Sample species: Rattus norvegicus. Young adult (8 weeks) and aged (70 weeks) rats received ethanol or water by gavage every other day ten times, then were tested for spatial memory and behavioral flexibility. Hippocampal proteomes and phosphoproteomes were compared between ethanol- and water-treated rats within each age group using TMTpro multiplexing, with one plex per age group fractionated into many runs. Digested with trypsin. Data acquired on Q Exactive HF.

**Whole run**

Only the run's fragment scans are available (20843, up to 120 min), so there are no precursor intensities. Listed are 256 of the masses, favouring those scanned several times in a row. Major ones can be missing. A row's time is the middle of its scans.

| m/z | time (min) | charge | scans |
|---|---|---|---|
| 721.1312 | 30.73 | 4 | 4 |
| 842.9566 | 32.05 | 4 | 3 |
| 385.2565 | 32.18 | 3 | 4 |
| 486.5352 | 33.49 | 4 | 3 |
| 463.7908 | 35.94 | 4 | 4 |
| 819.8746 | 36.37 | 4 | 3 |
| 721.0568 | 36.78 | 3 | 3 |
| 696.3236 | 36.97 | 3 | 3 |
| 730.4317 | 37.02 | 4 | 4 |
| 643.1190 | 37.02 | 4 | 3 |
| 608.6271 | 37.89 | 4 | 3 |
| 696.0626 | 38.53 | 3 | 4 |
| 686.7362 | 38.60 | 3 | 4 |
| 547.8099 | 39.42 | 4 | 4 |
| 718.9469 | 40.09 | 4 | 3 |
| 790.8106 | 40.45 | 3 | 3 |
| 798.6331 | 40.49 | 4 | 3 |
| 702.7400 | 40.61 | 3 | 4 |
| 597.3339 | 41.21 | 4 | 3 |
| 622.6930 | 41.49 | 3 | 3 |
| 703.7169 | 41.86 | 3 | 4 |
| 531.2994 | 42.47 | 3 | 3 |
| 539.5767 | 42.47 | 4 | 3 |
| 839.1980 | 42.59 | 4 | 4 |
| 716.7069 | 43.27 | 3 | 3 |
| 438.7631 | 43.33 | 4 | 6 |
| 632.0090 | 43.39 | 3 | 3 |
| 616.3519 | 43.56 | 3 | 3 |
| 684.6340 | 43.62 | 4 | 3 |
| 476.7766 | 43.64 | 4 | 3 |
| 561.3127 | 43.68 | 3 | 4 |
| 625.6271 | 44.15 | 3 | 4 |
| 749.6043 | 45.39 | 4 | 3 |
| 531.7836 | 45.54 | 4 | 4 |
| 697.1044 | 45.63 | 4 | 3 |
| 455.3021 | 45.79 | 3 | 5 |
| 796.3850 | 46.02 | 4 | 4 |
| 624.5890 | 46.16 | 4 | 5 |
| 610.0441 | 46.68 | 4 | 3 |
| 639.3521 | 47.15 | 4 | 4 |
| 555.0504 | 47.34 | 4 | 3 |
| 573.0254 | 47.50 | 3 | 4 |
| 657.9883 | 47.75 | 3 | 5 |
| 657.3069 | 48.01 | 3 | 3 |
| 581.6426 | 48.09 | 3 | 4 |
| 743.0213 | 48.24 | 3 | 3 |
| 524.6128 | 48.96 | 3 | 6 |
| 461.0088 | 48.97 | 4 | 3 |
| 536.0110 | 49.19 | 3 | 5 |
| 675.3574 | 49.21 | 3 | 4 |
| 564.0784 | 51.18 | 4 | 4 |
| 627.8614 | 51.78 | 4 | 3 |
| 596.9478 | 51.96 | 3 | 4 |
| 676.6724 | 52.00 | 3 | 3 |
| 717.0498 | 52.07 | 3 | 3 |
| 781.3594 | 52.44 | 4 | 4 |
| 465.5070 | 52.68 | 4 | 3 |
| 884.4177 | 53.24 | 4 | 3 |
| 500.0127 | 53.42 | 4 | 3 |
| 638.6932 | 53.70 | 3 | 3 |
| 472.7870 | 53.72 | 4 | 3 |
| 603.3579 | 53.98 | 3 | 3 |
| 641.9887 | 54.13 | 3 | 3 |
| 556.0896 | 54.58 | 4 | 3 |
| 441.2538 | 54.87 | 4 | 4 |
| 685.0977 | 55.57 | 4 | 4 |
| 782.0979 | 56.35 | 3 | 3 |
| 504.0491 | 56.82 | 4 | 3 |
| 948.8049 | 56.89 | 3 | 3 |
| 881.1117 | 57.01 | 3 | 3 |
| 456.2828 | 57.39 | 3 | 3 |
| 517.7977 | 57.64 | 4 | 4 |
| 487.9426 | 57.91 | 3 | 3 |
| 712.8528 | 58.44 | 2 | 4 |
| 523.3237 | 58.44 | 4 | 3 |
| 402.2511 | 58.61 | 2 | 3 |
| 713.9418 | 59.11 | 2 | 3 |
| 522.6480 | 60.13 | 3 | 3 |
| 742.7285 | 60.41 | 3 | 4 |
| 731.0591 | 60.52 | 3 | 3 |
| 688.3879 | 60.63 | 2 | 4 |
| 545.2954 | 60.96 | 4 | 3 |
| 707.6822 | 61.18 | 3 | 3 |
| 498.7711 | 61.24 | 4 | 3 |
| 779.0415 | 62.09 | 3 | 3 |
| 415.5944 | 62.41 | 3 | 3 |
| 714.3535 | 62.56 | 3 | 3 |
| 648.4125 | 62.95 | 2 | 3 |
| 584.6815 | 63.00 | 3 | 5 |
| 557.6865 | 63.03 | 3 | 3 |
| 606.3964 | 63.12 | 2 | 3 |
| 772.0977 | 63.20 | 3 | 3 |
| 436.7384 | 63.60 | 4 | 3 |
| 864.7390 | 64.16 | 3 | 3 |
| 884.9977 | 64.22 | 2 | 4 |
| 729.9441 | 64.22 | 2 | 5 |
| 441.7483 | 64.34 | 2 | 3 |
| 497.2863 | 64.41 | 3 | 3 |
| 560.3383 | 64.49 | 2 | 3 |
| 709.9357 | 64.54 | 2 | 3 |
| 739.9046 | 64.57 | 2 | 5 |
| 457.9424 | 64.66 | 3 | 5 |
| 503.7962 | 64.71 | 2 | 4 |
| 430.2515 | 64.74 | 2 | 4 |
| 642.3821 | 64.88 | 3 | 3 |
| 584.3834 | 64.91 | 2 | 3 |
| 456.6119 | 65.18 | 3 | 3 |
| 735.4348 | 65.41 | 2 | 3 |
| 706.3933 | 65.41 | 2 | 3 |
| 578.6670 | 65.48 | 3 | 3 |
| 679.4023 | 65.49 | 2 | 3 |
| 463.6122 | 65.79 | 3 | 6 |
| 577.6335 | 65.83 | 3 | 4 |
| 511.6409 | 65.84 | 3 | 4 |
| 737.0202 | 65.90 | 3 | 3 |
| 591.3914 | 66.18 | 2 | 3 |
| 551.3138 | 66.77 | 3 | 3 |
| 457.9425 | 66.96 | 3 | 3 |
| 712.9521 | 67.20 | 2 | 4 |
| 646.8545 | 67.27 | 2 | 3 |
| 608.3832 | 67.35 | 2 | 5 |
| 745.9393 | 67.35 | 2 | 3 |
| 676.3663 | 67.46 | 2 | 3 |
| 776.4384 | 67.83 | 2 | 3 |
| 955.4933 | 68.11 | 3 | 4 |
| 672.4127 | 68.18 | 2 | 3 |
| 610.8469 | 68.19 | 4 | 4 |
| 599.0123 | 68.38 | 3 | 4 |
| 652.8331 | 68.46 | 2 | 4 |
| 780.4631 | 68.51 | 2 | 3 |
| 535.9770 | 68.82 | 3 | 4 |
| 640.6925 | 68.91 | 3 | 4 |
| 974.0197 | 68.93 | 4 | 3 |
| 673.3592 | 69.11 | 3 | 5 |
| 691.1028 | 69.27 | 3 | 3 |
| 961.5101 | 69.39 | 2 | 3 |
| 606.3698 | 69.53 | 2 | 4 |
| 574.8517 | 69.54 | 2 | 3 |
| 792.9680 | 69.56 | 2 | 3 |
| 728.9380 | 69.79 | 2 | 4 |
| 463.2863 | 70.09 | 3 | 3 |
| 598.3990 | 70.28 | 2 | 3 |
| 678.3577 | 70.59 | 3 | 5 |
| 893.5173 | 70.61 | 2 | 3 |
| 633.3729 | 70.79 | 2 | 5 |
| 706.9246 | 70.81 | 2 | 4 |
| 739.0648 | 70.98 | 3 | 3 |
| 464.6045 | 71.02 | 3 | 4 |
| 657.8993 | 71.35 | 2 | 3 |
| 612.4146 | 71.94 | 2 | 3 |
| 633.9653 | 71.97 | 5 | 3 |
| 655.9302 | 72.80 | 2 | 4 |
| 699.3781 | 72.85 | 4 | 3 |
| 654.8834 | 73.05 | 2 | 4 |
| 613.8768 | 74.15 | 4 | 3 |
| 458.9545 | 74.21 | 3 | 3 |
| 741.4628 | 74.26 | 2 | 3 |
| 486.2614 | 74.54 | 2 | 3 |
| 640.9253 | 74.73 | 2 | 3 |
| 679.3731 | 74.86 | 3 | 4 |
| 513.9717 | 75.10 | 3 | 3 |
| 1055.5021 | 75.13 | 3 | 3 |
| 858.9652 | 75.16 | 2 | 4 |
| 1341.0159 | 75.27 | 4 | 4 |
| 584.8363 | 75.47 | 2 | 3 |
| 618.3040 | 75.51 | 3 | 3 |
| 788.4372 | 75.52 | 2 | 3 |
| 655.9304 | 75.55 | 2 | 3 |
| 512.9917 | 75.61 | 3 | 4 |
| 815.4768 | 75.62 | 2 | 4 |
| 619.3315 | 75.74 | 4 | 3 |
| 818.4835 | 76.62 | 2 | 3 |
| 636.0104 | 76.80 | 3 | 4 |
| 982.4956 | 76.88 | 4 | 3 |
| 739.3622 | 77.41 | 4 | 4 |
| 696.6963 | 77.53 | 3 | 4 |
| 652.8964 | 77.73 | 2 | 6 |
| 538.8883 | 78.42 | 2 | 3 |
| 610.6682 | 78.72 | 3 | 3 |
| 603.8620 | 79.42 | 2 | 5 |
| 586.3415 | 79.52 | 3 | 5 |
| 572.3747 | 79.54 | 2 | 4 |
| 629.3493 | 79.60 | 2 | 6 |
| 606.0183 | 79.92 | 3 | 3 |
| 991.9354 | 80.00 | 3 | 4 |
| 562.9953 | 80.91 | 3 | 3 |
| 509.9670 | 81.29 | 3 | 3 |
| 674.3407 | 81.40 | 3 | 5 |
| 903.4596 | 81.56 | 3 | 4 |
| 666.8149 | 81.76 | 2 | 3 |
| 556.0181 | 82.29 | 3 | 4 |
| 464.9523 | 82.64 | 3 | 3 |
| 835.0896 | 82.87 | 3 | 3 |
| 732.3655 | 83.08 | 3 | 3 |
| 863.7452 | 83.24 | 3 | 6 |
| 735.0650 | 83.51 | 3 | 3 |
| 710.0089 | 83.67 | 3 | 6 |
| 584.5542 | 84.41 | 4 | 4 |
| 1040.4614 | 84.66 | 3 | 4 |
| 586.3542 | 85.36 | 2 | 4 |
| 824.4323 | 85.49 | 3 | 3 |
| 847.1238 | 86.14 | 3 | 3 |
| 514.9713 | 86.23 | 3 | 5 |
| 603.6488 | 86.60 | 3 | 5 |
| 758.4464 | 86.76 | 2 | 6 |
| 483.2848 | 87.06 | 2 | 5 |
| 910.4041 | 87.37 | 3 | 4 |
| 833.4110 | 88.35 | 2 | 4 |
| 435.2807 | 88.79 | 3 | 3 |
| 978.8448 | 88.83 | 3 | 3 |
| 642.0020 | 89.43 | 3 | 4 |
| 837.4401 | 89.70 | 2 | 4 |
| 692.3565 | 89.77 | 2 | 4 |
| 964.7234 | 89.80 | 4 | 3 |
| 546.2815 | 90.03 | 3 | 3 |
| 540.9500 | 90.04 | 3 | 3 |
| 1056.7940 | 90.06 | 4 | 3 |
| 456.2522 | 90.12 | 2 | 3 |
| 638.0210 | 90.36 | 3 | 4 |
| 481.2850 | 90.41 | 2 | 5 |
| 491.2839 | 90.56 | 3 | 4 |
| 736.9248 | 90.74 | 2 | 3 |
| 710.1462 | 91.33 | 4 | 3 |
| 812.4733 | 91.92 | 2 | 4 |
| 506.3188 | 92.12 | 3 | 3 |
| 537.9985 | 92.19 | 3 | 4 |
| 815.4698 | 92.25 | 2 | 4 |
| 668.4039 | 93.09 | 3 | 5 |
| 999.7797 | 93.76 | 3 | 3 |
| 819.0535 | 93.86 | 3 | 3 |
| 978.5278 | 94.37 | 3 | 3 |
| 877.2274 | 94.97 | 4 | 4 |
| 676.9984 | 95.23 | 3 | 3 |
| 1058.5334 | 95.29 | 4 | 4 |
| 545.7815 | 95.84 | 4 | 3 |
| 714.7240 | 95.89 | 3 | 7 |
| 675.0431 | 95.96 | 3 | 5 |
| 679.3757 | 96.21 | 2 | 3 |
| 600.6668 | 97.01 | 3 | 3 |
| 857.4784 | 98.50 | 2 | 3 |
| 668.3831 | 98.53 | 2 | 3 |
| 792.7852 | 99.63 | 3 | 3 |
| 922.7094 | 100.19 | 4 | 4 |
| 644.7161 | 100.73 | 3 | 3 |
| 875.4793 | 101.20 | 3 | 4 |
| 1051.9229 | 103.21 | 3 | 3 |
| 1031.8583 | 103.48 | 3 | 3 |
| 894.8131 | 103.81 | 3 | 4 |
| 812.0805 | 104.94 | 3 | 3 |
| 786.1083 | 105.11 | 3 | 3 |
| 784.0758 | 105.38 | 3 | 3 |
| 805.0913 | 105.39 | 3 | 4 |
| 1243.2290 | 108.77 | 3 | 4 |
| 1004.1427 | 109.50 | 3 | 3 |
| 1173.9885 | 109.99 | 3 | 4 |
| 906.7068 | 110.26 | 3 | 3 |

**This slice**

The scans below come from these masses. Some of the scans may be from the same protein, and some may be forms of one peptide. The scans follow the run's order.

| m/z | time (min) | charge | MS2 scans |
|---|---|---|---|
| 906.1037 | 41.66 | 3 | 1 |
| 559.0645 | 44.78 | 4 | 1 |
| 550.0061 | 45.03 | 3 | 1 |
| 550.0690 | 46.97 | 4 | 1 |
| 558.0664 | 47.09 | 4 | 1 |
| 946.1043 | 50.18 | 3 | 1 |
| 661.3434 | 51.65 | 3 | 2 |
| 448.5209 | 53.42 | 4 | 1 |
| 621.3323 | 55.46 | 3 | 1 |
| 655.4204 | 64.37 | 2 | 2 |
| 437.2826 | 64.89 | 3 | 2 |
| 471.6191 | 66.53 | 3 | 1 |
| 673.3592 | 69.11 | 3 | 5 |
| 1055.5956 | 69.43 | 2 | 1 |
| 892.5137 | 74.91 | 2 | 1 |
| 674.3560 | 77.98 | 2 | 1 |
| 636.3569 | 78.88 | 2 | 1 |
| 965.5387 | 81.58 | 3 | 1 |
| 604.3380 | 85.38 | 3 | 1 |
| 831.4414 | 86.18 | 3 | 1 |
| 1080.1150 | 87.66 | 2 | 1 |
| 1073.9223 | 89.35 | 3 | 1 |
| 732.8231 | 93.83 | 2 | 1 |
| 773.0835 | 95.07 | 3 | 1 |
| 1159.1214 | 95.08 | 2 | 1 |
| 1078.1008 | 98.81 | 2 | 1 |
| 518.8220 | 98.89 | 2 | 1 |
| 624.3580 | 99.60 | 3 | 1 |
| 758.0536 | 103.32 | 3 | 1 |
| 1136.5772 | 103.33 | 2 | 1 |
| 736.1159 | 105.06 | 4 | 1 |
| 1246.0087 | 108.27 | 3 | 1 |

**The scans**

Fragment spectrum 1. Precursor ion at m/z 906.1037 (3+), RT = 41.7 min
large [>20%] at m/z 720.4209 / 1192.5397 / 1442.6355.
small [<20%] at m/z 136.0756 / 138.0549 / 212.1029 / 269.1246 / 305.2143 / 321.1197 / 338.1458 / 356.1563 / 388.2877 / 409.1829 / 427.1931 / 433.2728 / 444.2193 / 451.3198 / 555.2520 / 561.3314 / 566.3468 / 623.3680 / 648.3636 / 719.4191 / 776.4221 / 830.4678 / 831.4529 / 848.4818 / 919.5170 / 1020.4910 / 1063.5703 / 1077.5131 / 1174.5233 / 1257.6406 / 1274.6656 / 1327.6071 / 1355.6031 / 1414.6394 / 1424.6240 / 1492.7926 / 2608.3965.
Ion assignments: 451.3198 y1+; 566.3468 y2+; 623.3680 y3+; 720.4209 y4+; 848.4818 y5+; 919.5170 y6+; 1063.5703 y8+; 1274.6656 y10+; 433.2728 b1+; 561.3314 b2+; 648.3636 b3+; 776.4221 b4+; 1020.4910 b6+; 1077.5131 b7+; 1192.5397 b8+; 1355.6031 b9+; 1442.6355 b10+; 830.4678 y5-H2O+; 831.4529 y5-NH3+; 1257.6406 y10-NH3+; 1174.5233 b8-H2O+; 1424.6240 b10-H2O+; 1327.6071 a9+; 1414.6394 a10+; 212.1029 PN internal; 269.1246 PNG internal; 356.1563 SPNG internal; 427.1931 PNGSA internal; 555.2520 PNGSAQ internal; 136.0756 Y immonium; 305.2143 intact tag
Likeliest peptide: (+304.21)-QQSQEDGDYSPNGSAQPGDK(+304.21), probability 99%

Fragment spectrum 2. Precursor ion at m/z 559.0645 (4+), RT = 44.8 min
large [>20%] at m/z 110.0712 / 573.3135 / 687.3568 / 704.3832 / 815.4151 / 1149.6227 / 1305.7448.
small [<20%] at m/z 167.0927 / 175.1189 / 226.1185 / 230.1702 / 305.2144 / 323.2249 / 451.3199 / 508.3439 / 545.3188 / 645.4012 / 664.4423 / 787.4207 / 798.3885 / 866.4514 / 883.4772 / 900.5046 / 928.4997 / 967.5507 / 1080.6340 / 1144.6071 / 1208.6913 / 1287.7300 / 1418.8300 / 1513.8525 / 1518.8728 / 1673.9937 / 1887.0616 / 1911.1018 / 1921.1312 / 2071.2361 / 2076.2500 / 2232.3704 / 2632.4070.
Ion assignments: 175.1189 y1+; 664.4423 y3+; 967.5507 y6+; 1080.6340 y7+; 1208.6913 y8+; 1305.7448 y9+; 1418.8300 y10+; 573.3135 b2+; 687.3568 b3+; 815.4151 b4+; 928.4997 b5+; 1287.7300 y9-H2O+; 798.3885 b4-NH3+; 545.3188 a2+; 787.4207 a4+; 900.5046 a5+; 226.1185 PQ internal; 110.0712 H immonium; 305.2144 intact tag
Likeliest peptide: (+304.21)-MHNQIPQITSDGK(+304.21)R, probability 99%

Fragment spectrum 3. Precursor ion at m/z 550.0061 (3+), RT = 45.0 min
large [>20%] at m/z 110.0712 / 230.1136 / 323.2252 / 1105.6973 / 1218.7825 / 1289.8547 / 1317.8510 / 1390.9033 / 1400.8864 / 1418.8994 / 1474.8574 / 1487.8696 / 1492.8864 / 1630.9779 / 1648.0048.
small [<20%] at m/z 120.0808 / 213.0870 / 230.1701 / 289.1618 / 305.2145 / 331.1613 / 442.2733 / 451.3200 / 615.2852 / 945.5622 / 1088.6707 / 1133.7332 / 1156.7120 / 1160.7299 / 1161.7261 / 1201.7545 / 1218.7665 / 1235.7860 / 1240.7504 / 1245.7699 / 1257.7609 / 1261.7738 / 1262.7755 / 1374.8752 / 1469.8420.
Ion assignments: 230.1136 y2+; 331.1613 y3+; 1105.6973 b4+; 1218.7825 b5+; 1317.8510 b6+; 1418.8994 b7+; 213.0870 y2-NH3+; 1088.6707 b4-NH3+; 1201.7545 b5-NH3+; 1400.8864 b7-H2O+; 1289.8547 a6+; 1390.9033 a7+; 1648.0048 prec+; 305.2145 intact tag
Likeliest peptide: (+304.21)-RK(+304.21)PDIVTPN, probability 98%

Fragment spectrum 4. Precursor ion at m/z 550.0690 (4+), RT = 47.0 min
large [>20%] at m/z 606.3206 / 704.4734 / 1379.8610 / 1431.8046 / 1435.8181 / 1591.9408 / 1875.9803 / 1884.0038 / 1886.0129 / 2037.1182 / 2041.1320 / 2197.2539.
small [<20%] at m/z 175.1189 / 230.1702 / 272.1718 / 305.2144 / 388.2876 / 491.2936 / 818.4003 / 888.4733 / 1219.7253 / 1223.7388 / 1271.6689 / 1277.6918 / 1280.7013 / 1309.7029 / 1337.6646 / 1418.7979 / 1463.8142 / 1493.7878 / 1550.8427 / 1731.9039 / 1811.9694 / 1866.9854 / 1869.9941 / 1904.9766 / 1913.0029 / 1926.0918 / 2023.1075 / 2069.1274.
Ion assignments: 175.1189 y1+; 272.1718 y2+; 704.4734 y3+; 1379.8610 y7+; 1591.9408 y9+; 491.2936 b1+; 606.3206 b2+; 818.4003 b4+; 1493.7878 b8+; 1926.0918 b9+; 2197.2539 prec+; 888.4733 PDK(+304.21)AGD internal; 305.2144 intact tag
Likeliest peptide: (+304.21)-WDPDK(+304.21)AGDK(+304.21)PR, probability 99%

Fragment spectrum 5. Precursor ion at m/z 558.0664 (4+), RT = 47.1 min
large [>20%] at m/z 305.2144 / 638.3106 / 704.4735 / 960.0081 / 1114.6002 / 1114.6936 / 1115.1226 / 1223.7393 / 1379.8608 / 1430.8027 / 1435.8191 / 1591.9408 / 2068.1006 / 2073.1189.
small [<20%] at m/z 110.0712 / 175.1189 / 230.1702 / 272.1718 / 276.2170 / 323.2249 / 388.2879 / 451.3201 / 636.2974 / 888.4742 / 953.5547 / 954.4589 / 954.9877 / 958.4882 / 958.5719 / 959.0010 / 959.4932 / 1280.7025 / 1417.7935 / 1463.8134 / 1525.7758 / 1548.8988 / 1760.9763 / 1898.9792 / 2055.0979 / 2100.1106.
Compared with scan 4, this peptide measures about 31.99 Da heavier. Shared peaks include scan 4's y1+, y2+, y3+, y7+ and y9+. Moved by the same mass: scan 4's b2+ to 638.3106, b8+ to 1525.7758.
Ion assignments: 175.1189 y1+; 272.1718 y2+; 704.4735 y3+; 1379.8608 y7+; 1591.9408 y9+; 638.3106 b2+; 1525.7758 b8+; 1115.1226 prec++; 888.4742 PDK(+304.21)AGD internal; 305.2144 intact tag
Likeliest peptide: (+304.21)-W(+31.99)DPDK(+304.21)AGDK(+304.21)PR, probability 90%

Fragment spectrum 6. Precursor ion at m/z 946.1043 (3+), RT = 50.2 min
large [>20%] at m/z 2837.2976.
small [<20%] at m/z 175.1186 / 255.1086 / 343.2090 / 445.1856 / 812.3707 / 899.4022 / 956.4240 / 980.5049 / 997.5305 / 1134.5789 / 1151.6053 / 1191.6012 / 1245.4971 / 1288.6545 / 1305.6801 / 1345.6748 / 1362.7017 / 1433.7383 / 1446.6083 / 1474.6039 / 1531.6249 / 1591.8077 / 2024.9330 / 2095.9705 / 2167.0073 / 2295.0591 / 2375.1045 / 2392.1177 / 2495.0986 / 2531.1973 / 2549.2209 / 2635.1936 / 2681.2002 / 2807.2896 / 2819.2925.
Ion assignments: 175.1186 y1+; 343.2090 y3+; 997.5305 y9+; 1151.6053 y11+; 1305.6801 y13+; 1362.7017 y14+; 1433.7383 y15+; 1591.8077 y17+; 2024.9330 y21+; 2095.9705 y22+; 2167.0073 y23+; 2295.0591 y25+; 2392.1177 y26+; 445.1856 b3+; 812.3707 b8+; 899.4022 b9+; 956.4240 b10+; 1245.4971 b12+; 1474.6039 b15+; 1531.6249 b16+; 980.5049 y9-NH3+; 1134.5789 y11-NH3+; 1191.6012 y12-NH3+; 1288.6545 y13-NH3+; 1345.6748 y14-NH3+; 2375.1045 y26-NH3+; 2531.1973 y27-NH3+; 1446.6083 a15+
Likeliest peptide: (+42.01)-MDRPGAAASGC(+57.02)ESAAGPGPGPGASWRPAR, probability 99%

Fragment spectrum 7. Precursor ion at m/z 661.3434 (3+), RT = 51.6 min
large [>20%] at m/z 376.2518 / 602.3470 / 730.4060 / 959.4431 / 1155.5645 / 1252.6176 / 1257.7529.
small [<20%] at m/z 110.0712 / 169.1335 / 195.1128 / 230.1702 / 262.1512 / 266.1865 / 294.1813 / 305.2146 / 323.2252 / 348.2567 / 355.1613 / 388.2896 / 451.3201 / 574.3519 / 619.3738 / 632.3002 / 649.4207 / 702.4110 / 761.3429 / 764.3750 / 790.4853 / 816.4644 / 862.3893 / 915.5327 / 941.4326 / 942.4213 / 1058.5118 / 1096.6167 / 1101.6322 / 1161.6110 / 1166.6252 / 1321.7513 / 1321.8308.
Ion assignments: 262.1512 y2+; 632.3002 y6+; 761.3429 y7+; 862.3893 y8+; 959.4431 y9+; 1058.5118 y10+; 1155.5645 y11+; 1252.6176 y12+; 376.2518 b1+; 602.3470 b3+; 730.4060 b4+; 941.4326 y9-H2O+; 942.4213 y9-NH3+; 348.2567 a1+; 574.3519 a3+; 702.4110 a4+; 195.1128 PP internal; 294.1813 PPV internal; 355.1613 PEQ internal; 305.2146 intact tag
Likeliest peptide: (+304.21)-APEQPPVPTESGPESR, probability 99%

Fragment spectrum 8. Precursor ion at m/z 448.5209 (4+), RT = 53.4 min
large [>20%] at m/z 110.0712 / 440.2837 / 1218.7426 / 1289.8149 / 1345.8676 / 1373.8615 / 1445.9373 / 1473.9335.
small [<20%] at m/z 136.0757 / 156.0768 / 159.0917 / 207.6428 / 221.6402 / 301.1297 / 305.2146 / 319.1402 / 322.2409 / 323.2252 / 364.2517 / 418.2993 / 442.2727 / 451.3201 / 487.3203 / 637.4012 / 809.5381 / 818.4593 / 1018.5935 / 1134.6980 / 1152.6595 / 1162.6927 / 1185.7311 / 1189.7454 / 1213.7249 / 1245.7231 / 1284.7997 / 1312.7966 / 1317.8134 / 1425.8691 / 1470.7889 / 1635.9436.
Ion assignments: -
Likeliest peptide: no confident match

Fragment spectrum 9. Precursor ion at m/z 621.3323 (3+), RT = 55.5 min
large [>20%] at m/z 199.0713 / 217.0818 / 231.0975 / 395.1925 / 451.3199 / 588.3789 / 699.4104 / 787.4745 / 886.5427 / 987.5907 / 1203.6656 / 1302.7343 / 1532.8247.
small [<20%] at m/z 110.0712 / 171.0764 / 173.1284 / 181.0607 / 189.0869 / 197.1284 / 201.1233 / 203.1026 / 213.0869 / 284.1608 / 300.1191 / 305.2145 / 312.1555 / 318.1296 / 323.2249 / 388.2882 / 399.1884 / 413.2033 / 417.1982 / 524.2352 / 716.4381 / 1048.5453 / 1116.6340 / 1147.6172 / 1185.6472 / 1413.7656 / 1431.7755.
Ion assignments: 451.3199 y1+; 588.3789 y2+; 716.4381 y3+; 787.4745 y4+; 886.5427 y5+; 987.5907 y6+; 1116.6340 y7+; 1203.6656 y8+; 1302.7343 y9+; 1431.7755 y10+; 1532.8247 y11+; 217.0818 b2+; 699.4104 y3-NH3+; 1185.6472 y8-H2O+; 1413.7656 y10-H2O+; 199.0713 b2-H2O+; 312.1555 b3-H2O+; 413.2033 b4-H2O+; 189.0869 a2+; 173.1284 SL-CO internal; 201.1233 SL internal; 203.1026 TE-CO internal; 213.0869 TE-H2O internal; 231.0975 TE internal; 300.1191 SET-H2O internal; 318.1296 SET internal; 417.1982 TEVS internal; 110.0712 H immonium; 305.2145 intact tag
Likeliest peptide: ESLTEVSETVAQHK(+304.21), probability 99%

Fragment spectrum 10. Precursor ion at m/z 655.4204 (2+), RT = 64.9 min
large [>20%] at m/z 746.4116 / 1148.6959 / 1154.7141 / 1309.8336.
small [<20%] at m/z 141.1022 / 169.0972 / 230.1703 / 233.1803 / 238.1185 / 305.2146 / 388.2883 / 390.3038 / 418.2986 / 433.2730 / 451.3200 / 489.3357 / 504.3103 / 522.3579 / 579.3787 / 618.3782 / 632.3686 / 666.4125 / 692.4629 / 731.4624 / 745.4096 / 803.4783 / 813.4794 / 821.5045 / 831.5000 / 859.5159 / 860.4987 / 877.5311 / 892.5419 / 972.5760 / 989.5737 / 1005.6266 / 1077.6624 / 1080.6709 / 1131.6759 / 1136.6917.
Ion assignments: 451.3200 y1+; 522.3579 y2+; 579.3787 y3+; 692.4629 y4+; 821.5045 y5+; 892.5419 y6+; 418.2986 b1+; 489.3357 b2+; 618.3782 b3+; 731.4624 b4+; 859.5159 b6+; 390.3038 a1+; 1309.8336 prec+; 305.2146 intact tag
Likeliest peptide: (+304.21)-LAELGAK(+304.21), probability 55%; (+304.21)-ALELGAK(+304.21), probability 10%; (+304.21)-ALEIGAK(+304.21), probability 10%

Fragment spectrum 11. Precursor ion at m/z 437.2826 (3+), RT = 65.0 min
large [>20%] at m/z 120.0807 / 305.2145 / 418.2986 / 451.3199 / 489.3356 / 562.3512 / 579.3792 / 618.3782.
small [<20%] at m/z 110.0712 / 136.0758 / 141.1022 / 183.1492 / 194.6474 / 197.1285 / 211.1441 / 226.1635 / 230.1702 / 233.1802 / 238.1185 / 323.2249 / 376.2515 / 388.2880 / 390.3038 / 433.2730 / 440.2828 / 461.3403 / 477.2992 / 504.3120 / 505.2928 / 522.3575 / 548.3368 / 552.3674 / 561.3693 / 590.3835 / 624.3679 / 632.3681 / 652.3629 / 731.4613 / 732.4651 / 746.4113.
Ion assignments: 451.3199 y1+; 226.1635 y1++; 522.3575 y2+; 579.3792 y3+; 376.2515 b1+; 489.3356 b2+; 618.3782 b3+; 731.4613 b4+; 561.3693 y3-H2O+; 562.3512 y3-NH3+; 461.3403 a2+; 590.3835 a3+; 305.2145 intact tag
Likeliest peptide: (+304.21)-ALELGAK(+304.21), probability 50%; (+304.21)-ALEIGAK(+304.21), probability 50%
Mass alone cannot separate the I and L versions.

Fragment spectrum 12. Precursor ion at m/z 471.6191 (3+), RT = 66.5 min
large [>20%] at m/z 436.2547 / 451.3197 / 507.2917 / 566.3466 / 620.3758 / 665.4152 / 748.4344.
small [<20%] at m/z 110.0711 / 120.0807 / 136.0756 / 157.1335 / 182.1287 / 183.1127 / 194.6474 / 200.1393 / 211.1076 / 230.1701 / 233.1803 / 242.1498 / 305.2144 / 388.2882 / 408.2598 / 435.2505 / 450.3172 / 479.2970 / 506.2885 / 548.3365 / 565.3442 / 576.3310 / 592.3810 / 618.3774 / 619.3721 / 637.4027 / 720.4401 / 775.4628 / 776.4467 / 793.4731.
Ion assignments: 451.3197 y1+; 566.3466 y2+; 665.4152 y3+; 793.4731 y4+; 436.2547 b1+; 507.2917 b2+; 620.3758 b3+; 748.4344 b4+; 548.3365 y2-H2O+; 775.4628 y4-H2O+; 776.4467 y4-NH3+; 408.2598 a1+; 479.2970 a2+; 592.3810 a3+; 720.4401 a4+; 242.1498 IQ internal; 305.2144 intact tag
Likeliest peptide: (+304.21)-MAIQVDK(+304.21), probability 99%

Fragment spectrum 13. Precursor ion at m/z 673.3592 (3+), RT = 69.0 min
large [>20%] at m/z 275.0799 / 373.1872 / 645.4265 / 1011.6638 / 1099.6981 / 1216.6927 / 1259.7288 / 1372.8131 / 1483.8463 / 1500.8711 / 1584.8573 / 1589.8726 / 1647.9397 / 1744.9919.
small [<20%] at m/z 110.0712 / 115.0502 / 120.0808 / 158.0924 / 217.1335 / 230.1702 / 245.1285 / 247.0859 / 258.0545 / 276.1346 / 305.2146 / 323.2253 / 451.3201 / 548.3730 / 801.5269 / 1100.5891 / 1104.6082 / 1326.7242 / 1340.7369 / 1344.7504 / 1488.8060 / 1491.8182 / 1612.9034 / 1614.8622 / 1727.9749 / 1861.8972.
Ion assignments: -
Likeliest peptide: unknown

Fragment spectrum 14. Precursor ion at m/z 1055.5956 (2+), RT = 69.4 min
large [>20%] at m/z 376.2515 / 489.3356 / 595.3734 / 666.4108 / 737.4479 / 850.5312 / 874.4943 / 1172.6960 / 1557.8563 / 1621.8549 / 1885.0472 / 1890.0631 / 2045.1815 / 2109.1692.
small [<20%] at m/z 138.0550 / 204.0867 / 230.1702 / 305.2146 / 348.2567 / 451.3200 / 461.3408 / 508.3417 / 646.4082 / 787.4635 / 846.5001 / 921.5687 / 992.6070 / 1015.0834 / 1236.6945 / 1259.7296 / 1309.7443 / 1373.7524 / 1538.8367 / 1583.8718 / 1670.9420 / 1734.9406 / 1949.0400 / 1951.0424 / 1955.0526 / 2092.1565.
Ion assignments: 451.3200 y1+; 508.3417 y2+; 595.3734 y3+; 666.4108 y4+; 737.4479 y5+; 850.5312 y6+; 921.5687 y7+; 992.6070 y8+; 1236.6945 y10+; 1621.8549 y14+; 1734.9406 y15+; 376.2515 b1+; 489.3356 b2+; 787.4635 b5+; 874.4943 b6+; 1373.7524 b11+; 1172.6960 y10-CH4SO+; 1259.7296 y11-CH4SO+; 1557.8563 y14-CH4SO+; 1670.9420 y15-CH4SO+; 1309.7443 b11-CH4SO+; 348.2567 a1+; 461.3408 a2+; 846.5001 a6+; 305.2146 intact tag
Likeliest peptide: (+304.21)-ALPSNSPM(+15.99)AALAASGK(+304.21), probability 99%

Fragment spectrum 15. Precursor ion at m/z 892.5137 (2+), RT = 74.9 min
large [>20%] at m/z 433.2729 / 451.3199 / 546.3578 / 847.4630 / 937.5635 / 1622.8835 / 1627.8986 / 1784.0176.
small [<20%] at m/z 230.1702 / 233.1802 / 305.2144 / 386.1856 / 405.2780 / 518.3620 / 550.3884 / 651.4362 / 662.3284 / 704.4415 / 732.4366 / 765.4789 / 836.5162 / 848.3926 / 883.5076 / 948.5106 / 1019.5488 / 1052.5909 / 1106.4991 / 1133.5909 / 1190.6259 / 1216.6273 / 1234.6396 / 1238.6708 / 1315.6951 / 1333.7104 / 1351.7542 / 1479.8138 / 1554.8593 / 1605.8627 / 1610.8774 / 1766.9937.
Ion assignments: 451.3199 y1+; 550.3884 y2+; 651.4362 y3+; 765.4789 y4+; 836.5162 y5+; 937.5635 y6+; 1052.5909 y7+; 1238.6708 y8+; 1351.7542 y9+; 433.2729 b1+; 546.3578 b2+; 732.4366 b3+; 847.4630 b4+; 948.5106 b5+; 1019.5488 b6+; 1133.5909 b7+; 1234.6396 b8+; 1333.7104 b9+; 1216.6273 b8-H2O+; 1315.6951 b9-H2O+; 405.2780 a1+; 518.3620 a2+; 704.4415 a3+; 883.5076 prec-H2O++; 1784.0176 prec+; 305.2144 intact tag
Likeliest peptide: (+304.21)-QLWDTANTVK(+304.21), probability 99%

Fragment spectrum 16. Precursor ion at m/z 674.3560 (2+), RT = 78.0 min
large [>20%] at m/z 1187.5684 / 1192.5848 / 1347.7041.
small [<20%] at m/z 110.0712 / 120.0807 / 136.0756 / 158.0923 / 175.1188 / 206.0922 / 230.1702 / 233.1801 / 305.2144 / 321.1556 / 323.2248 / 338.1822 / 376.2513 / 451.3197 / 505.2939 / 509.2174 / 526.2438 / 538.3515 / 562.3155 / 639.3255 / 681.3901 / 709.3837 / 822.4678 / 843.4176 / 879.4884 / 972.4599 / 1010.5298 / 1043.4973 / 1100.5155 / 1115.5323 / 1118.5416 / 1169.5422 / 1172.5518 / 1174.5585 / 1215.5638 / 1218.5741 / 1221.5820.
Ion assignments: 175.1188 y1+; 338.1822 y2+; 526.2438 y4+; 639.3255 y5+; 843.4176 y7+; 972.4599 y8+; 376.2513 b1+; 505.2939 b2+; 562.3155 b3+; 709.3837 b4+; 822.4678 b5+; 879.4884 b6+; 1010.5298 b7+; 158.0923 y1-NH3+; 321.1556 y2-NH3+; 509.2174 y4-NH3+; 681.3901 a4+; 1347.7041 prec+; 120.0807 F immonium; 136.0756 Y immonium; 305.2144 intact tag
Likeliest peptide: (+304.21)-AEGFLGMYR, probability 99%

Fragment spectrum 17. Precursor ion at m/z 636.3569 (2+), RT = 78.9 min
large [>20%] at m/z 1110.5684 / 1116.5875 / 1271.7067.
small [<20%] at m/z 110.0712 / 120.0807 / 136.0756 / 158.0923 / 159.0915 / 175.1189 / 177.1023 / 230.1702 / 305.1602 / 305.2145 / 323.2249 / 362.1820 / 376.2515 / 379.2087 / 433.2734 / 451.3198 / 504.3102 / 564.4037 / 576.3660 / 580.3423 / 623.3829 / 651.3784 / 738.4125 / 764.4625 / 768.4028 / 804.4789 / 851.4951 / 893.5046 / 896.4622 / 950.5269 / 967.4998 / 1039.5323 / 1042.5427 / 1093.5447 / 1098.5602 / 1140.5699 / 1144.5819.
Ion assignments: 175.1189 y1+; 379.2087 y3+; 768.4028 y6+; 896.4622 y7+; 376.2515 b1+; 504.3102 b2+; 651.3784 b3+; 764.4625 b4+; 893.5046 b5+; 950.5269 b6+; 158.0923 y1-NH3+; 305.1602 y2-NH3+; 362.1820 y3-NH3+; 623.3829 a3+; 1271.7067 prec+; 120.0807 F immonium; 305.2145 intact tag
Likeliest peptide: (+304.21)-AQFLEGFR, probability 99%

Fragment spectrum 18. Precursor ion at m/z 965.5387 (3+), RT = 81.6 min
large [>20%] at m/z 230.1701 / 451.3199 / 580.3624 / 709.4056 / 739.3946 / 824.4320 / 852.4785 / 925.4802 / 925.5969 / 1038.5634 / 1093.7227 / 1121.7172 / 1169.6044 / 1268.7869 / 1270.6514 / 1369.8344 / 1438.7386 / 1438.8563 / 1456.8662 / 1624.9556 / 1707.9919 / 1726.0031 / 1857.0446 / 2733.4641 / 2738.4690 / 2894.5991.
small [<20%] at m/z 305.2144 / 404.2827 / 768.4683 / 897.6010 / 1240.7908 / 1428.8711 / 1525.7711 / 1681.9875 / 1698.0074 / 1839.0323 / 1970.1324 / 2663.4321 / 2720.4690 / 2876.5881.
Ion assignments: 451.3199 y1+; 580.3624 y2+; 709.4056 y3+; 824.4320 y4+; 925.4802 y5+; 1038.5634 y6+; 1169.6044 y7+; 1270.6514 y8+; 1438.7386 y10+; 1525.7711 y11+; 925.5969 b3+; 1121.7172 b5+; 1268.7869 b6+; 1369.8344 b7+; 1456.8662 b8+; 1624.9556 b10+; 1726.0031 b11+; 1857.0446 b12+; 1970.1324 b13+; 1438.8563 b8-H2O+; 1707.9919 b11-H2O+; 1839.0323 b12-H2O+; 897.6010 a3+; 1093.7227 a5+; 1240.7908 a6+; 1428.8711 a8+; 1698.0074 a11+; 2894.5991 prec+; 305.2144 intact tag
Likeliest peptide: (+304.21)-STK(+304.21)PVFTSPATMLTDEEK(+304.21), probability 99%

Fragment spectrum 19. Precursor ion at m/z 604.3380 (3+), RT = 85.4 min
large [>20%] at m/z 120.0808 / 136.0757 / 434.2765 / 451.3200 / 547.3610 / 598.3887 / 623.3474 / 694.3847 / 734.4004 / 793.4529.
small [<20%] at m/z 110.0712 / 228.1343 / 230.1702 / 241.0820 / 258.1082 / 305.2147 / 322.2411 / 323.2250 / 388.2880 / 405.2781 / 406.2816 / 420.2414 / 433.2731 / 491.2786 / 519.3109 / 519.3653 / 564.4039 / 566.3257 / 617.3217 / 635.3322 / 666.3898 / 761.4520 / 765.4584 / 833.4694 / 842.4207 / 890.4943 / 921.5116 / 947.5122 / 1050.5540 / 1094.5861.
Ion assignments: 451.3200 y1+; 598.3887 y2+; 761.4520 y3+; 890.4943 y4+; 566.3257 b3+; 623.3474 b4+; 694.3847 b5+; 793.4529 b6+; 921.5116 b7+; 1050.5540 b8+; 666.3898 a5+; 765.4584 a6+; 228.1343 VQ internal; 258.1082 QE internal; 120.0808 F immonium; 136.0757 Y immonium; 305.2147 intact tag
Likeliest peptide: (+304.21)-GFGGAVQEYFK(+304.21), probability 99%

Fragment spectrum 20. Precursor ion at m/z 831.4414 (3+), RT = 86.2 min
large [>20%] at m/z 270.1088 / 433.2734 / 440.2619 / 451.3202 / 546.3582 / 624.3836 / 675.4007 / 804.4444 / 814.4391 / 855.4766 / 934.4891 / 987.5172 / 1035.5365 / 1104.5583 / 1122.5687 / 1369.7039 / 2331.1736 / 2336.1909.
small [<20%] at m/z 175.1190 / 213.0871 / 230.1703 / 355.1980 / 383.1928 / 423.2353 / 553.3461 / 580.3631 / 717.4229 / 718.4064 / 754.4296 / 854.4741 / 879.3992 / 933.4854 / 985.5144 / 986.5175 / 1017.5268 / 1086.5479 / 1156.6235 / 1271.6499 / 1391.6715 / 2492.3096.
Ion assignments: 175.1190 y1+; 879.3992 y7+; 1086.5479 b13-H2O++; 2492.3096 prec+
Likeliest peptide: (+304.21)-FVSELWK(+304.21)DEMQSTQR, probability 60%; (+304.21)-QVQGSEISSIDEFC(+57.02)RK(+304.21) with an M+1 precursor, probability 20%
The fragments do not clearly separate these candidates.
Probable co-eluting peptide: (+304.21)-QLEEETSPDGIMTEALPPAR/3 at m/z 830.09, with 440.2619 y4+; 546.3582 b2+; 553.3461 y5+; 624.3836 y6+; 675.4007 b3+; 804.4444 b4+; 854.4741 y8+; 933.4854 b5+; 985.5144 y9+

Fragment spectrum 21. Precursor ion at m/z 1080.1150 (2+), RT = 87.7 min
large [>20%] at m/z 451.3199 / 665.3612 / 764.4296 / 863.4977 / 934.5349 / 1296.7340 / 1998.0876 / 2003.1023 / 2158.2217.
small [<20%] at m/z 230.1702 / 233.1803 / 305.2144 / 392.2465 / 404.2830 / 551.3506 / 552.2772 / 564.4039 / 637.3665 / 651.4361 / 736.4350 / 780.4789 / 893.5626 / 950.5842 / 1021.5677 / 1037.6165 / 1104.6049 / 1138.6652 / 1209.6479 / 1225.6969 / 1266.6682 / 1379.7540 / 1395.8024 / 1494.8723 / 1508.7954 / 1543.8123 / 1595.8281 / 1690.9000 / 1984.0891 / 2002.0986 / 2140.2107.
Ion assignments: 451.3199 y1+; 564.4039 y2+; 651.4361 y3+; 780.4789 y4+; 893.5626 y5+; 950.5842 y6+; 1037.6165 y7+; 1138.6652 y8+; 1225.6969 y9+; 1296.7340 y10+; 1395.8024 y11+; 1494.8723 y12+; 392.2465 b1+; 552.2772 b2+; 665.3612 b3+; 764.4296 b4+; 863.4977 b5+; 934.5349 b6+; 1021.5677 b7+; 1209.6479 b9+; 1266.6682 b10+; 1379.7540 b11+; 1508.7954 b12+; 1595.8281 b13+; 1104.6049 b8-H2O+; 1690.9000 b14-H2O+; 637.3665 a3+; 736.4350 a4+; 305.2144 intact tag
Likeliest peptide: (+304.21)-SC(+57.02)LVVASTSGLESIK(+304.21), probability 99%

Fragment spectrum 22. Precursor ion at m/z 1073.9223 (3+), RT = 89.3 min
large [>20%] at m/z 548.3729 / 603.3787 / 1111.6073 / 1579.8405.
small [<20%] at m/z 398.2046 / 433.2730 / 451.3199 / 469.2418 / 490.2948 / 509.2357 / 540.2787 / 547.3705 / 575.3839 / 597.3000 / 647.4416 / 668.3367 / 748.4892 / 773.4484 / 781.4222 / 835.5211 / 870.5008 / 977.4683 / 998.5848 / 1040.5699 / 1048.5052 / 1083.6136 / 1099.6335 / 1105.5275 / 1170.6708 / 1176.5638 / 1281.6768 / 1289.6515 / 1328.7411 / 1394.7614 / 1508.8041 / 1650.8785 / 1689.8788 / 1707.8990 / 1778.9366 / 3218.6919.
Ion assignments: 451.3199 y1+; 548.3729 y2+; 647.4416 y3+; 748.4892 y4+; 835.5211 y5+; 998.5848 y6+; 1099.6335 y7+; 1170.6708 y8+; 1328.7411 y10+; 433.2730 b1+; 490.2948 b2+; 603.3787 b3+; 773.4484 b5+; 870.5008 b6+; 1040.5699 b8+; 1111.6073 b9+; 1281.6768 b11+; 1394.7614 b12+; 1508.8041 b13+; 1579.8405 b14+; 1650.8785 b15+; 1707.8990 b16+; 1778.9366 b17+; 1689.8788 b16-H2O+; 575.3839 a3+; 1083.6136 a9+; 398.2046 P(+15.99)GLN internal; 469.2418 P(+15.99)GLNA internal; 509.2357 P(+15.99)GPP(+15.99)GA internal; 540.2787 P(+15.99)GLNAA internal
Likeliest peptide: (+304.21)-QGLP(+15.99)GPP(+15.99)GAP(+15.99)GLNAAGAISAATYSTVPK(+304.21), probability 75%

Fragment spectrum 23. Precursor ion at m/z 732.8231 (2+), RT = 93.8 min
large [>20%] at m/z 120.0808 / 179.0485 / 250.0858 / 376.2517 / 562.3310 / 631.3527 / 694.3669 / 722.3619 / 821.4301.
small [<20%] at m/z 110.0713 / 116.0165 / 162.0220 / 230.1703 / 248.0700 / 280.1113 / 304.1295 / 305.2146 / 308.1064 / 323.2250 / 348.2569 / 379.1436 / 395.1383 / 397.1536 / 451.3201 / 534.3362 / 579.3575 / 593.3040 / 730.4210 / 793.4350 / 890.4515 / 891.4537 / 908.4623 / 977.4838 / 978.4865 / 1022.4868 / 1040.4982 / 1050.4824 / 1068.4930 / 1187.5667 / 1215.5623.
Ion assignments: 179.0485 y1+; 250.0858 y2+; 397.1536 y3+; 376.2517 b1+; 562.3310 b2+; 722.3619 b3+; 821.4301 b4+; 908.4623 b5+; 1068.4930 b6+; 1215.5623 b7+; 379.1436 y3-H2O+; 890.4515 b5-H2O+; 1050.4824 b6-H2O+; 348.2569 a1+; 534.3362 a2+; 694.3669 a3+; 793.4350 a4+; 1040.4982 a6+; 1187.5667 a7+; 248.0700 SC(+57.02) internal; 280.1113 C(+57.02)F-CO internal; 308.1064 C(+57.02)F internal; 395.1383 SC(+57.02)F internal; 120.0808 F immonium; 305.2146 intact tag; 891.4537 b5-H2O+ isotope
Likeliest peptide: (+304.21)-AWC(+57.02)VSC(+57.02)FAC(+57.02), probability 99%

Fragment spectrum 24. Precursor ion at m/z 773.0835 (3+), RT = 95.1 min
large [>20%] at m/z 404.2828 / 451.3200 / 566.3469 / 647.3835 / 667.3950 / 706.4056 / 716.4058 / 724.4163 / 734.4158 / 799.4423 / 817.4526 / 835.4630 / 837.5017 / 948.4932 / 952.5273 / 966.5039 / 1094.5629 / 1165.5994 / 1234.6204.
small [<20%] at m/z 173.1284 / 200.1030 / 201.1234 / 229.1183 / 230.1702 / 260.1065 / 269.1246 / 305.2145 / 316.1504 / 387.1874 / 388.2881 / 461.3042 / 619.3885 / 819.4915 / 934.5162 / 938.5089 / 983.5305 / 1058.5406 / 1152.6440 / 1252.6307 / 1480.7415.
Ion assignments: 451.3200 y1+; 566.3469 y2+; 667.3950 y3+; 724.4163 y4+; 837.5017 y5+; 952.5273 y6+; 1152.6440 y8+; 404.2828 b1+; 461.3042 b2+; 647.3835 b3+; 734.4158 b4+; 835.4630 b5+; 966.5039 b6+; 1094.5629 b7+; 1165.5994 b8+; 1252.6307 b9+; 1480.7415 b11+; 706.4056 y4-H2O+; 819.4915 y5-H2O+; 934.5162 y6-H2O+; 716.4058 b4-H2O+; 817.4526 b5-H2O+; 948.4932 b6-H2O+; 1234.6204 b9-H2O+; 619.3885 a3+; 938.5089 a6+; 173.1284 SL-CO internal; 200.1030 QA internal; 201.1234 SL internal; 229.1183 LD internal; 260.1065 MQ internal; 316.1504 SLD internal; 387.1874 ASLD internal; 305.2145 intact tag
Likeliest peptide: (+304.21)-VGWSTMQASLDLGTDK(+304.21), probability 99%

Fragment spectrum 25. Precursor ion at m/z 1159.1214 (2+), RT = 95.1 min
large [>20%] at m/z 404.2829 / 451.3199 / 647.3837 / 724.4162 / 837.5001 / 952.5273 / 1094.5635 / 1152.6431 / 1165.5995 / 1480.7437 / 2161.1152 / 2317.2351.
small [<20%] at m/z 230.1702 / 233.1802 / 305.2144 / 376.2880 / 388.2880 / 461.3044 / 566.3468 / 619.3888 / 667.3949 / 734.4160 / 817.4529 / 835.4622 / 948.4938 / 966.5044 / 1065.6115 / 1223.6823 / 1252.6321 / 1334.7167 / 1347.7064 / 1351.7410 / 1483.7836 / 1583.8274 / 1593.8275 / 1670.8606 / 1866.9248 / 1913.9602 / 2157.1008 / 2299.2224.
The same neutral mass as scan 24, in a different charge state and at about the same time. Shared peaks include scan 24's b11+, y1+, y2+, y3+, y4+, y5+, y6+ and y8+.
Ion assignments: 451.3199 y1+; 566.3468 y2+; 667.3949 y3+; 724.4162 y4+; 837.5001 y5+; 952.5273 y6+; 1065.6115 y7+; 1152.6431 y8+; 1223.6823 y9+; 1351.7410 y10+; 1583.8274 y12+; 1670.8606 y13+; 1913.9602 y15+; 404.2829 b1+; 461.3044 b2+; 647.3837 b3+; 734.4160 b4+; 835.4622 b5+; 966.5044 b6+; 1094.5635 b7+; 1165.5995 b8+; 1252.6321 b9+; 1480.7437 b11+; 1593.8275 b12+; 1866.9248 b15+; 1334.7167 y10-NH3+; 817.4529 b5-H2O+; 948.4938 b6-H2O+; 1347.7064 b10-H2O+; 376.2880 a1+; 619.3888 a3+; 2317.2351 prec+; 305.2144 intact tag
Likeliest peptide: (+304.21)-VGWSTMQASLDLGTDK(+304.21), probability 99%

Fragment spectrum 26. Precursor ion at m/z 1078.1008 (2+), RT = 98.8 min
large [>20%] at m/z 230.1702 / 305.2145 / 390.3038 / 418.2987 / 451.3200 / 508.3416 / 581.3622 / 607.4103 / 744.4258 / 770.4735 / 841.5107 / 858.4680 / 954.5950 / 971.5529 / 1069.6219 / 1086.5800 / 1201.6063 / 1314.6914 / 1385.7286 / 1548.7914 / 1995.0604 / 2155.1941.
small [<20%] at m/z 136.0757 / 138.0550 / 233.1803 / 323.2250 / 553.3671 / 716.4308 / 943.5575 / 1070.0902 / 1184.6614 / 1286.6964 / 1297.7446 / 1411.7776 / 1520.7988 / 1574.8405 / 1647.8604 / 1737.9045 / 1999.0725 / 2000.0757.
Ion assignments: 451.3200 y1+; 508.3416 y2+; 607.4103 y3+; 770.4735 y4+; 841.5107 y5+; 954.5950 y6+; 1069.6219 y7+; 1297.7446 y9+; 1411.7776 y10+; 1574.8405 y11+; 1737.9045 y12+; 418.2987 b1+; 581.3622 b2+; 744.4258 b3+; 858.4680 b4+; 971.5529 b5+; 1086.5800 b6+; 1201.6063 b7+; 1314.6914 b8+; 1385.7286 b9+; 1548.7914 b10+; 1647.8604 b11+; 390.3038 a1+; 553.3671 a2+; 716.4308 a3+; 943.5575 a5+; 1286.6964 a8+; 1520.7988 a10+; 2155.1941 prec+; 136.0757 Y immonium; 305.2145 intact tag
Likeliest peptide: (+304.21)-LYYNLDDIAYVGK(+304.21), probability 99%

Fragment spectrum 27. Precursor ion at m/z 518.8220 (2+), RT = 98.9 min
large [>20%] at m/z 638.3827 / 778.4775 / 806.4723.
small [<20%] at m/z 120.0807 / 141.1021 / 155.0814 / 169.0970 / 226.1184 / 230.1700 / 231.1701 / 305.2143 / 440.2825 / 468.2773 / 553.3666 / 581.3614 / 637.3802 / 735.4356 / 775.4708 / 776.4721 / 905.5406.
Ion assignments: 231.1701 y2+; 468.2773 b1+; 581.3614 b2+; 638.3827 b3+; 735.4356 b4+; 806.4723 b5+; 905.5406 b6+; 440.2825 a1+; 553.3666 a2+; 778.4775 a5+; 141.1021 PA-CO internal; 155.0814 GP internal; 169.0970 PA internal; 226.1184 GPA internal; 305.2143 intact tag
Likeliest peptide: (+304.21)-YLGPAVL, probability 99%

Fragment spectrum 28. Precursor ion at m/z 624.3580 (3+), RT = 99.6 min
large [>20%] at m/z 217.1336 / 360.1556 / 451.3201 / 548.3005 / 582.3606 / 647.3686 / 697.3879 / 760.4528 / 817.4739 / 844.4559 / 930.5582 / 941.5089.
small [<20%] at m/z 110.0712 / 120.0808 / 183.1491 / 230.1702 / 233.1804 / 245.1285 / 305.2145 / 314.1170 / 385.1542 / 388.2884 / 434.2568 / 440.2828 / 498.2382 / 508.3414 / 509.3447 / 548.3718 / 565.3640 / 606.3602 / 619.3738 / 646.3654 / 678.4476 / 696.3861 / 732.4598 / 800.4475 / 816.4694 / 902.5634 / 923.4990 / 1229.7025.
Ion assignments: 451.3201 y1+; 582.3606 y2+; 697.3879 y3+; 844.4559 y4+; 941.5089 y5+; 434.2568 b1+; 548.3005 b2+; 647.3686 b3+; 760.4528 b4+; 817.4739 b5+; 930.5582 b6+; 923.4990 y5-H2O+; 800.4475 b5-NH3+; 619.3738 a3+; 732.4598 a4+; 902.5634 a6+; 217.1336 PF-CO internal; 245.1285 PF internal; 360.1556 PFD internal; 120.0808 F immonium; 305.2145 intact tag
Likeliest peptide: (+304.21)-ENVLGLPFDMK(+304.21), probability 99%

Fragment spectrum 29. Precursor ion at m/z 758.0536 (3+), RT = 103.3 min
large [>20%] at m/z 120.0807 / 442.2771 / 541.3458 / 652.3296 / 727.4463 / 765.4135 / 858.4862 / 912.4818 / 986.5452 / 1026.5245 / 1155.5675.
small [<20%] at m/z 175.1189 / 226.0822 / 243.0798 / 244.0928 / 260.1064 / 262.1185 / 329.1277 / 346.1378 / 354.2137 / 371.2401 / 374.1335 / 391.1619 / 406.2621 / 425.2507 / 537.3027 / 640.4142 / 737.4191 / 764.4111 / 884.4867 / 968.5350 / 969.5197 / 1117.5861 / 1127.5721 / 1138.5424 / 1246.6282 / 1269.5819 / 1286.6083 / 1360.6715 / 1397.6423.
Ion assignments: 175.1189 y1+; 371.2401 y3+; 442.2771 y4+; 541.3458 y5+; 640.4142 y6+; 727.4463 y7+; 858.4862 y8+; 986.5452 y9+; 1117.5861 y10+; 1246.6282 y11+; 1360.6715 y12+; 406.2621 b1+; 537.3027 b2+; 652.3296 b3+; 765.4135 b4+; 912.4818 b5+; 1026.5245 b6+; 1155.5675 b7+; 1286.6083 b8+; 354.2137 y3-NH3+; 425.2507 y4-NH3+; 968.5350 y9-H2O+; 969.5197 y9-NH3+; 1138.5424 b7-NH3+; 1269.5819 b8-NH3+; 1397.6423 b9-NH3+; 737.4191 a4+; 884.4867 a5+; 1127.5721 a7+; 226.0822 NE-H2O internal; 244.0928 NE internal; 260.1064 MQ internal; 262.1185 FN internal; 391.1619 FNE internal; 120.0807 F immonium
Likeliest peptide: (+304.21)-TMDIFNEMQMSVVAPVR, probability 99%

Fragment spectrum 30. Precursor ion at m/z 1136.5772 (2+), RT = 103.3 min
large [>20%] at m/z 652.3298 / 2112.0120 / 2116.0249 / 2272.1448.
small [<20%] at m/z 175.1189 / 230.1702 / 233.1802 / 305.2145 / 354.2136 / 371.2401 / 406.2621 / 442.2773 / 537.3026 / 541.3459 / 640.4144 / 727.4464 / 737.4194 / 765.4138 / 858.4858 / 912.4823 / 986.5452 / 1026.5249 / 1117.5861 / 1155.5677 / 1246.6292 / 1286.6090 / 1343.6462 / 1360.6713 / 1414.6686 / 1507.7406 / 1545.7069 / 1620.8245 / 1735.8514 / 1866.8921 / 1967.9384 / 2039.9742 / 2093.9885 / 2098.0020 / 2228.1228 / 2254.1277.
Same neutral mass as scan 29, in a different charge state and at about the same time. Shared peaks include scan 29's y5+, y6+, y7+, y8+, y9+, y10+, y11+ and y12+.
Ion assignments: 175.1189 y1+; 371.2401 y3+; 442.2773 y4+; 541.3459 y5+; 640.4144 y6+; 727.4464 y7+; 858.4858 y8+; 986.5452 y9+; 1117.5861 y10+; 1246.6292 y11+; 1360.6713 y12+; 1507.7406 y13+; 1620.8245 y14+; 1735.8514 y15+; 1866.8921 y16+; 406.2621 b1+; 537.3026 b2+; 652.3298 b3+; 765.4138 b4+; 912.4823 b5+; 1026.5249 b6+; 1155.5677 b7+; 1286.6090 b8+; 1414.6686 b9+; 1545.7069 b10+; 354.2136 y3-NH3+; 1343.6462 y12-NH3+; 737.4194 a4+; 2272.1448 prec+; 305.2145 intact tag
Likeliest peptide: (+304.21)-TMDIFNEMQMSVVAPVR, probability 99%

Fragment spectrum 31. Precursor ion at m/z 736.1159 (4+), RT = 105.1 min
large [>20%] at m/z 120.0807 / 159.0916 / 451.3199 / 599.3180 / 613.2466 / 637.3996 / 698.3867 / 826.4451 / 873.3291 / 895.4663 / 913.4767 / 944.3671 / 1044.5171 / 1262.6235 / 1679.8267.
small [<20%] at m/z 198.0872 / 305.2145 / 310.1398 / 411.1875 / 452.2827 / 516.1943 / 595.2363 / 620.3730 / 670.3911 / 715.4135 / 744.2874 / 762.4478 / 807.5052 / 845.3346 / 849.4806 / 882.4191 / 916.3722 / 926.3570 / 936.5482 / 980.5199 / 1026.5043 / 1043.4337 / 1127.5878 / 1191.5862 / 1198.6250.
Ion assignments: 451.3199 y1+; 637.3996 y2+; 807.5052 y4+; 936.5482 y5+; 1679.8267 y12+; 452.2827 b1+; 599.3180 b2+; 698.3867 b3+; 826.4451 b4+; 913.4767 b5+; 1044.5171 b6+; 1191.5862 b7+; 1262.6235 b8+; 620.3730 y2-NH3+; 762.4478 b4-CH4SO+; 849.4806 b5-CH4SO+; 895.4663 b5-H2O+; 980.5199 b6-CH4SO+; 1026.5043 b6-H2O+; 1127.5878 b7-CH4SO+; 1198.6250 b8-CH4SO+; 670.3911 a3+; 310.1398 PPD internal; 411.1875 PPDT internal; 516.1943 PDTSD internal; 613.2466 PPDTSD internal; 120.0807 F immonium; 159.0916 W immonium; 305.2145 intact tag
Likeliest peptide: (+304.21)-FM(+15.99)VQSMFAPPDTSDMEAVWK(+304.21), probability 99%

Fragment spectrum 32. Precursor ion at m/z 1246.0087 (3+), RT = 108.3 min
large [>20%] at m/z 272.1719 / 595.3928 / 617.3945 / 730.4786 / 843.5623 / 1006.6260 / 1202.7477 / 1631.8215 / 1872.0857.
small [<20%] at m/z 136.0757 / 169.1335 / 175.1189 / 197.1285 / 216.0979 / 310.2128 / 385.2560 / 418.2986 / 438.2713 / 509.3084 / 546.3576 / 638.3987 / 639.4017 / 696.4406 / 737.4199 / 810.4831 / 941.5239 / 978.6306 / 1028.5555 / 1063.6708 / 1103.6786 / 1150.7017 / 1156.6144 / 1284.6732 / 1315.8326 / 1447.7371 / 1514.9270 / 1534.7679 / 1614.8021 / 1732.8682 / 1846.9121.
Ion assignments: 175.1189 y1+; 272.1719 y2+; 385.2560 y3+; 595.3928 y5+; 696.4406 y6+; 810.4831 y7+; 941.5239 y8+; 1028.5555 y9+; 1156.6144 y10+; 1284.6732 y11+; 1447.7371 y12+; 1534.7679 y13+; 1631.8215 y14+; 1732.8682 y15+; 1846.9121 y16+; 418.2986 b1+; 546.3576 b2+; 617.3945 b3+; 730.4786 b4+; 843.5623 b5+; 1006.6260 b6+; 1103.6786 b7+; 1202.7477 b8+; 1315.8326 b9+; 1514.9270 b11+; 1614.8021 y14-NH3+; 1872.0857 b14-H2O+; 978.6306 a6+; 169.1335 PV-CO internal; 197.1285 PV internal; 216.0979 NT internal; 310.2128 PVL internal; 438.2713 PVLQ internal; 509.3084 PVLQA internal; 136.0757 Y immonium
Likeliest peptide: (+304.21)-LQALIYPVLQALDFNTPSYQQSMNTPILPR, probability 99%

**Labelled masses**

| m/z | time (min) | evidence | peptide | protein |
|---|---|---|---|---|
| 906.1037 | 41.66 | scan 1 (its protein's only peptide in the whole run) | (+304.21)-QQSQEDGDYSPNGSAQPGDK(+304.21) | Dhtkd1 (rests on one peptide) |
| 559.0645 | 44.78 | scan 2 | (+304.21)-MHNQIPQITSDGK(+304.21)R | Ddx1 |
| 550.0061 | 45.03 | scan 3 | (+304.21)-RK(+304.21)PDIVTPN | Gys1 |
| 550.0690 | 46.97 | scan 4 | (+304.21)-WDPDK(+304.21)AGDK(+304.21)PR | Sdhb |
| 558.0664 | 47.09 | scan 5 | (+304.21)-W(+31.99)DPDK(+304.21)AGDK(+304.21)PR | Sdhb |
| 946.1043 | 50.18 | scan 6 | (+42.01)-MDRPGAAASGC(+57.02)ESAAGPGPGPGASWRPAR | Mtmr1 |
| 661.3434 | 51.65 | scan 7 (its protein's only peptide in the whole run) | (+304.21)-APEQPPVPTESGPESR | Sema6b (rests on one peptide) |
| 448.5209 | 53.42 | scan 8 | unknown | - |
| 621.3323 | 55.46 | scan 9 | ESLTEVSETVAQHK(+304.21) | Rtn4 |
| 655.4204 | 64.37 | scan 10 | (+304.21)-LAELGAK(+304.21) (uncertain) | - |
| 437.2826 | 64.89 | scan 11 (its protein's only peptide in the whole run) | (+304.21)-ALELGAK(+304.21) (I or L uncertain) | Fmo2 (or a close relative) (rests on one peptide) |
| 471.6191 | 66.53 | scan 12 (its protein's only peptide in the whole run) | (+304.21)-MAIQVDK(+304.21) | Trappc9 (rests on one peptide) |
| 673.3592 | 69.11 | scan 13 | unknown | - |
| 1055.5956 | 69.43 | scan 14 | (+304.21)-ALPSNSPM(+15.99)AALAASGK(+304.21) | Vapb |
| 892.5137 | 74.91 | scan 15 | (+304.21)-QLWDTANTVK(+304.21) | Gys1 |
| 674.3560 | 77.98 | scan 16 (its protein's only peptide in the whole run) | (+304.21)-AEGFLGMYR | Slc25a18 (rests on one peptide) |
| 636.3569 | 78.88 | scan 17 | (+304.21)-AQFLEGFR | Ubr1 |
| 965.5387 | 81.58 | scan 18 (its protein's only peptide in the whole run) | (+304.21)-STK(+304.21)PVFTSPATMLTDEEK(+304.21) | Usp8 (rests on one peptide) |
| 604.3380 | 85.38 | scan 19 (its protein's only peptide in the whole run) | (+304.21)-GFGGAVQEYFK(+304.21) | Thumpd3 (rests on one peptide) |
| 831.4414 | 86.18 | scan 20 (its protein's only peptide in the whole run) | (+304.21)-FVSELWK(+304.21)DEMQSTQR (uncertain) | Myh9, if the peptide is right (rests on one peptide) |
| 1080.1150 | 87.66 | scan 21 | (+304.21)-SC(+57.02)LVVASTSGLESIK(+304.21) | Ubr1 |
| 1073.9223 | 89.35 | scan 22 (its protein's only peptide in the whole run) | (+304.21)-QGLP(+15.99)GPP(+15.99)GAP(+15.99)GLNAAGAISAATYSTVPK(+304.21) (uncertain) | C1ql3, if the peptide is right (rests on one peptide) |
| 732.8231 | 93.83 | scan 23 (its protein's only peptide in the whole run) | (+304.21)-AWC(+57.02)VSC(+57.02)FAC(+57.02) | LIM and senescent cell antigen-like-containing domain protein (A6K3T2) (rests on one peptide) |
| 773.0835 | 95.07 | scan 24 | (+304.21)-VGWSTMQASLDLGTDK(+304.21) | Ddx1 |
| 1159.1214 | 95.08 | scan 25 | (+304.21)-VGWSTMQASLDLGTDK(+304.21) | Ddx1 |
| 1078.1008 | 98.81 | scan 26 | (+304.21)-LYYNLDDIAYVGK(+304.21) | Dbt |
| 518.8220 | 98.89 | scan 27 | (+304.21)-YLGPAVL | Sdhb |
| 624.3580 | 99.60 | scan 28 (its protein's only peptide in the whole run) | (+304.21)-ENVLGLPFDMK(+304.21) | Pla2g7 (rests on one peptide) |
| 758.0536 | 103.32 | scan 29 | (+304.21)-TMDIFNEMQMSVVAPVR | Rtn4 |
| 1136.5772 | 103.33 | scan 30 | (+304.21)-TMDIFNEMQMSVVAPVR | Rtn4 |
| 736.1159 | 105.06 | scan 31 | (+304.21)-FM(+15.99)VQSMFAPPDTSDMEAVWK(+304.21) | Vapb |
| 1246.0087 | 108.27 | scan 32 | (+304.21)-LQALIYPVLQALDFNTPSYQQSMNTPILPR | Nceh1 |

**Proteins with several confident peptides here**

- Scans 2, 24 and 25: 2 peptides of ATP-dependent RNA helicase DDX1 (Ddx1, Q641Y8). These scans cover residues 147-162 and 387-400 of its 740 residues.
- Scans 3 and 15: 2 peptides of Glycogen [starch] synthase, muscle (Gys1, A2RRU1). These scans cover residues 272-280 and 388-397 of its 738 residues.
- Scans 4, 5 and 27: 2 peptides of Succinate dehydrogenase [ubiquinone] iron-sulfur subunit, mitochondrial (Sdhb, P21913). These scans cover residues 49-59 and 208-214 of its 282 residues.
- Scans 9, 29 and 30: 2 peptides of Reticulon-4 (Rtn4, Q9JK11). These scans cover residues 347-363 and 746-759 of its 1163 residues.
- Scans 14 and 31: 2 peptides of Vesicle-associated membrane protein-associated protein B (Vapb, Q9Z269). These scans cover residues 88-107 and 201-216 of its 243 residues.
- Scans 17 and 21: 2 peptides of E3 ubiquitin-protein ligase (Ubr1, D5MTG9). These scans cover residues 496-503 and 995-1009 of its 1757 residues.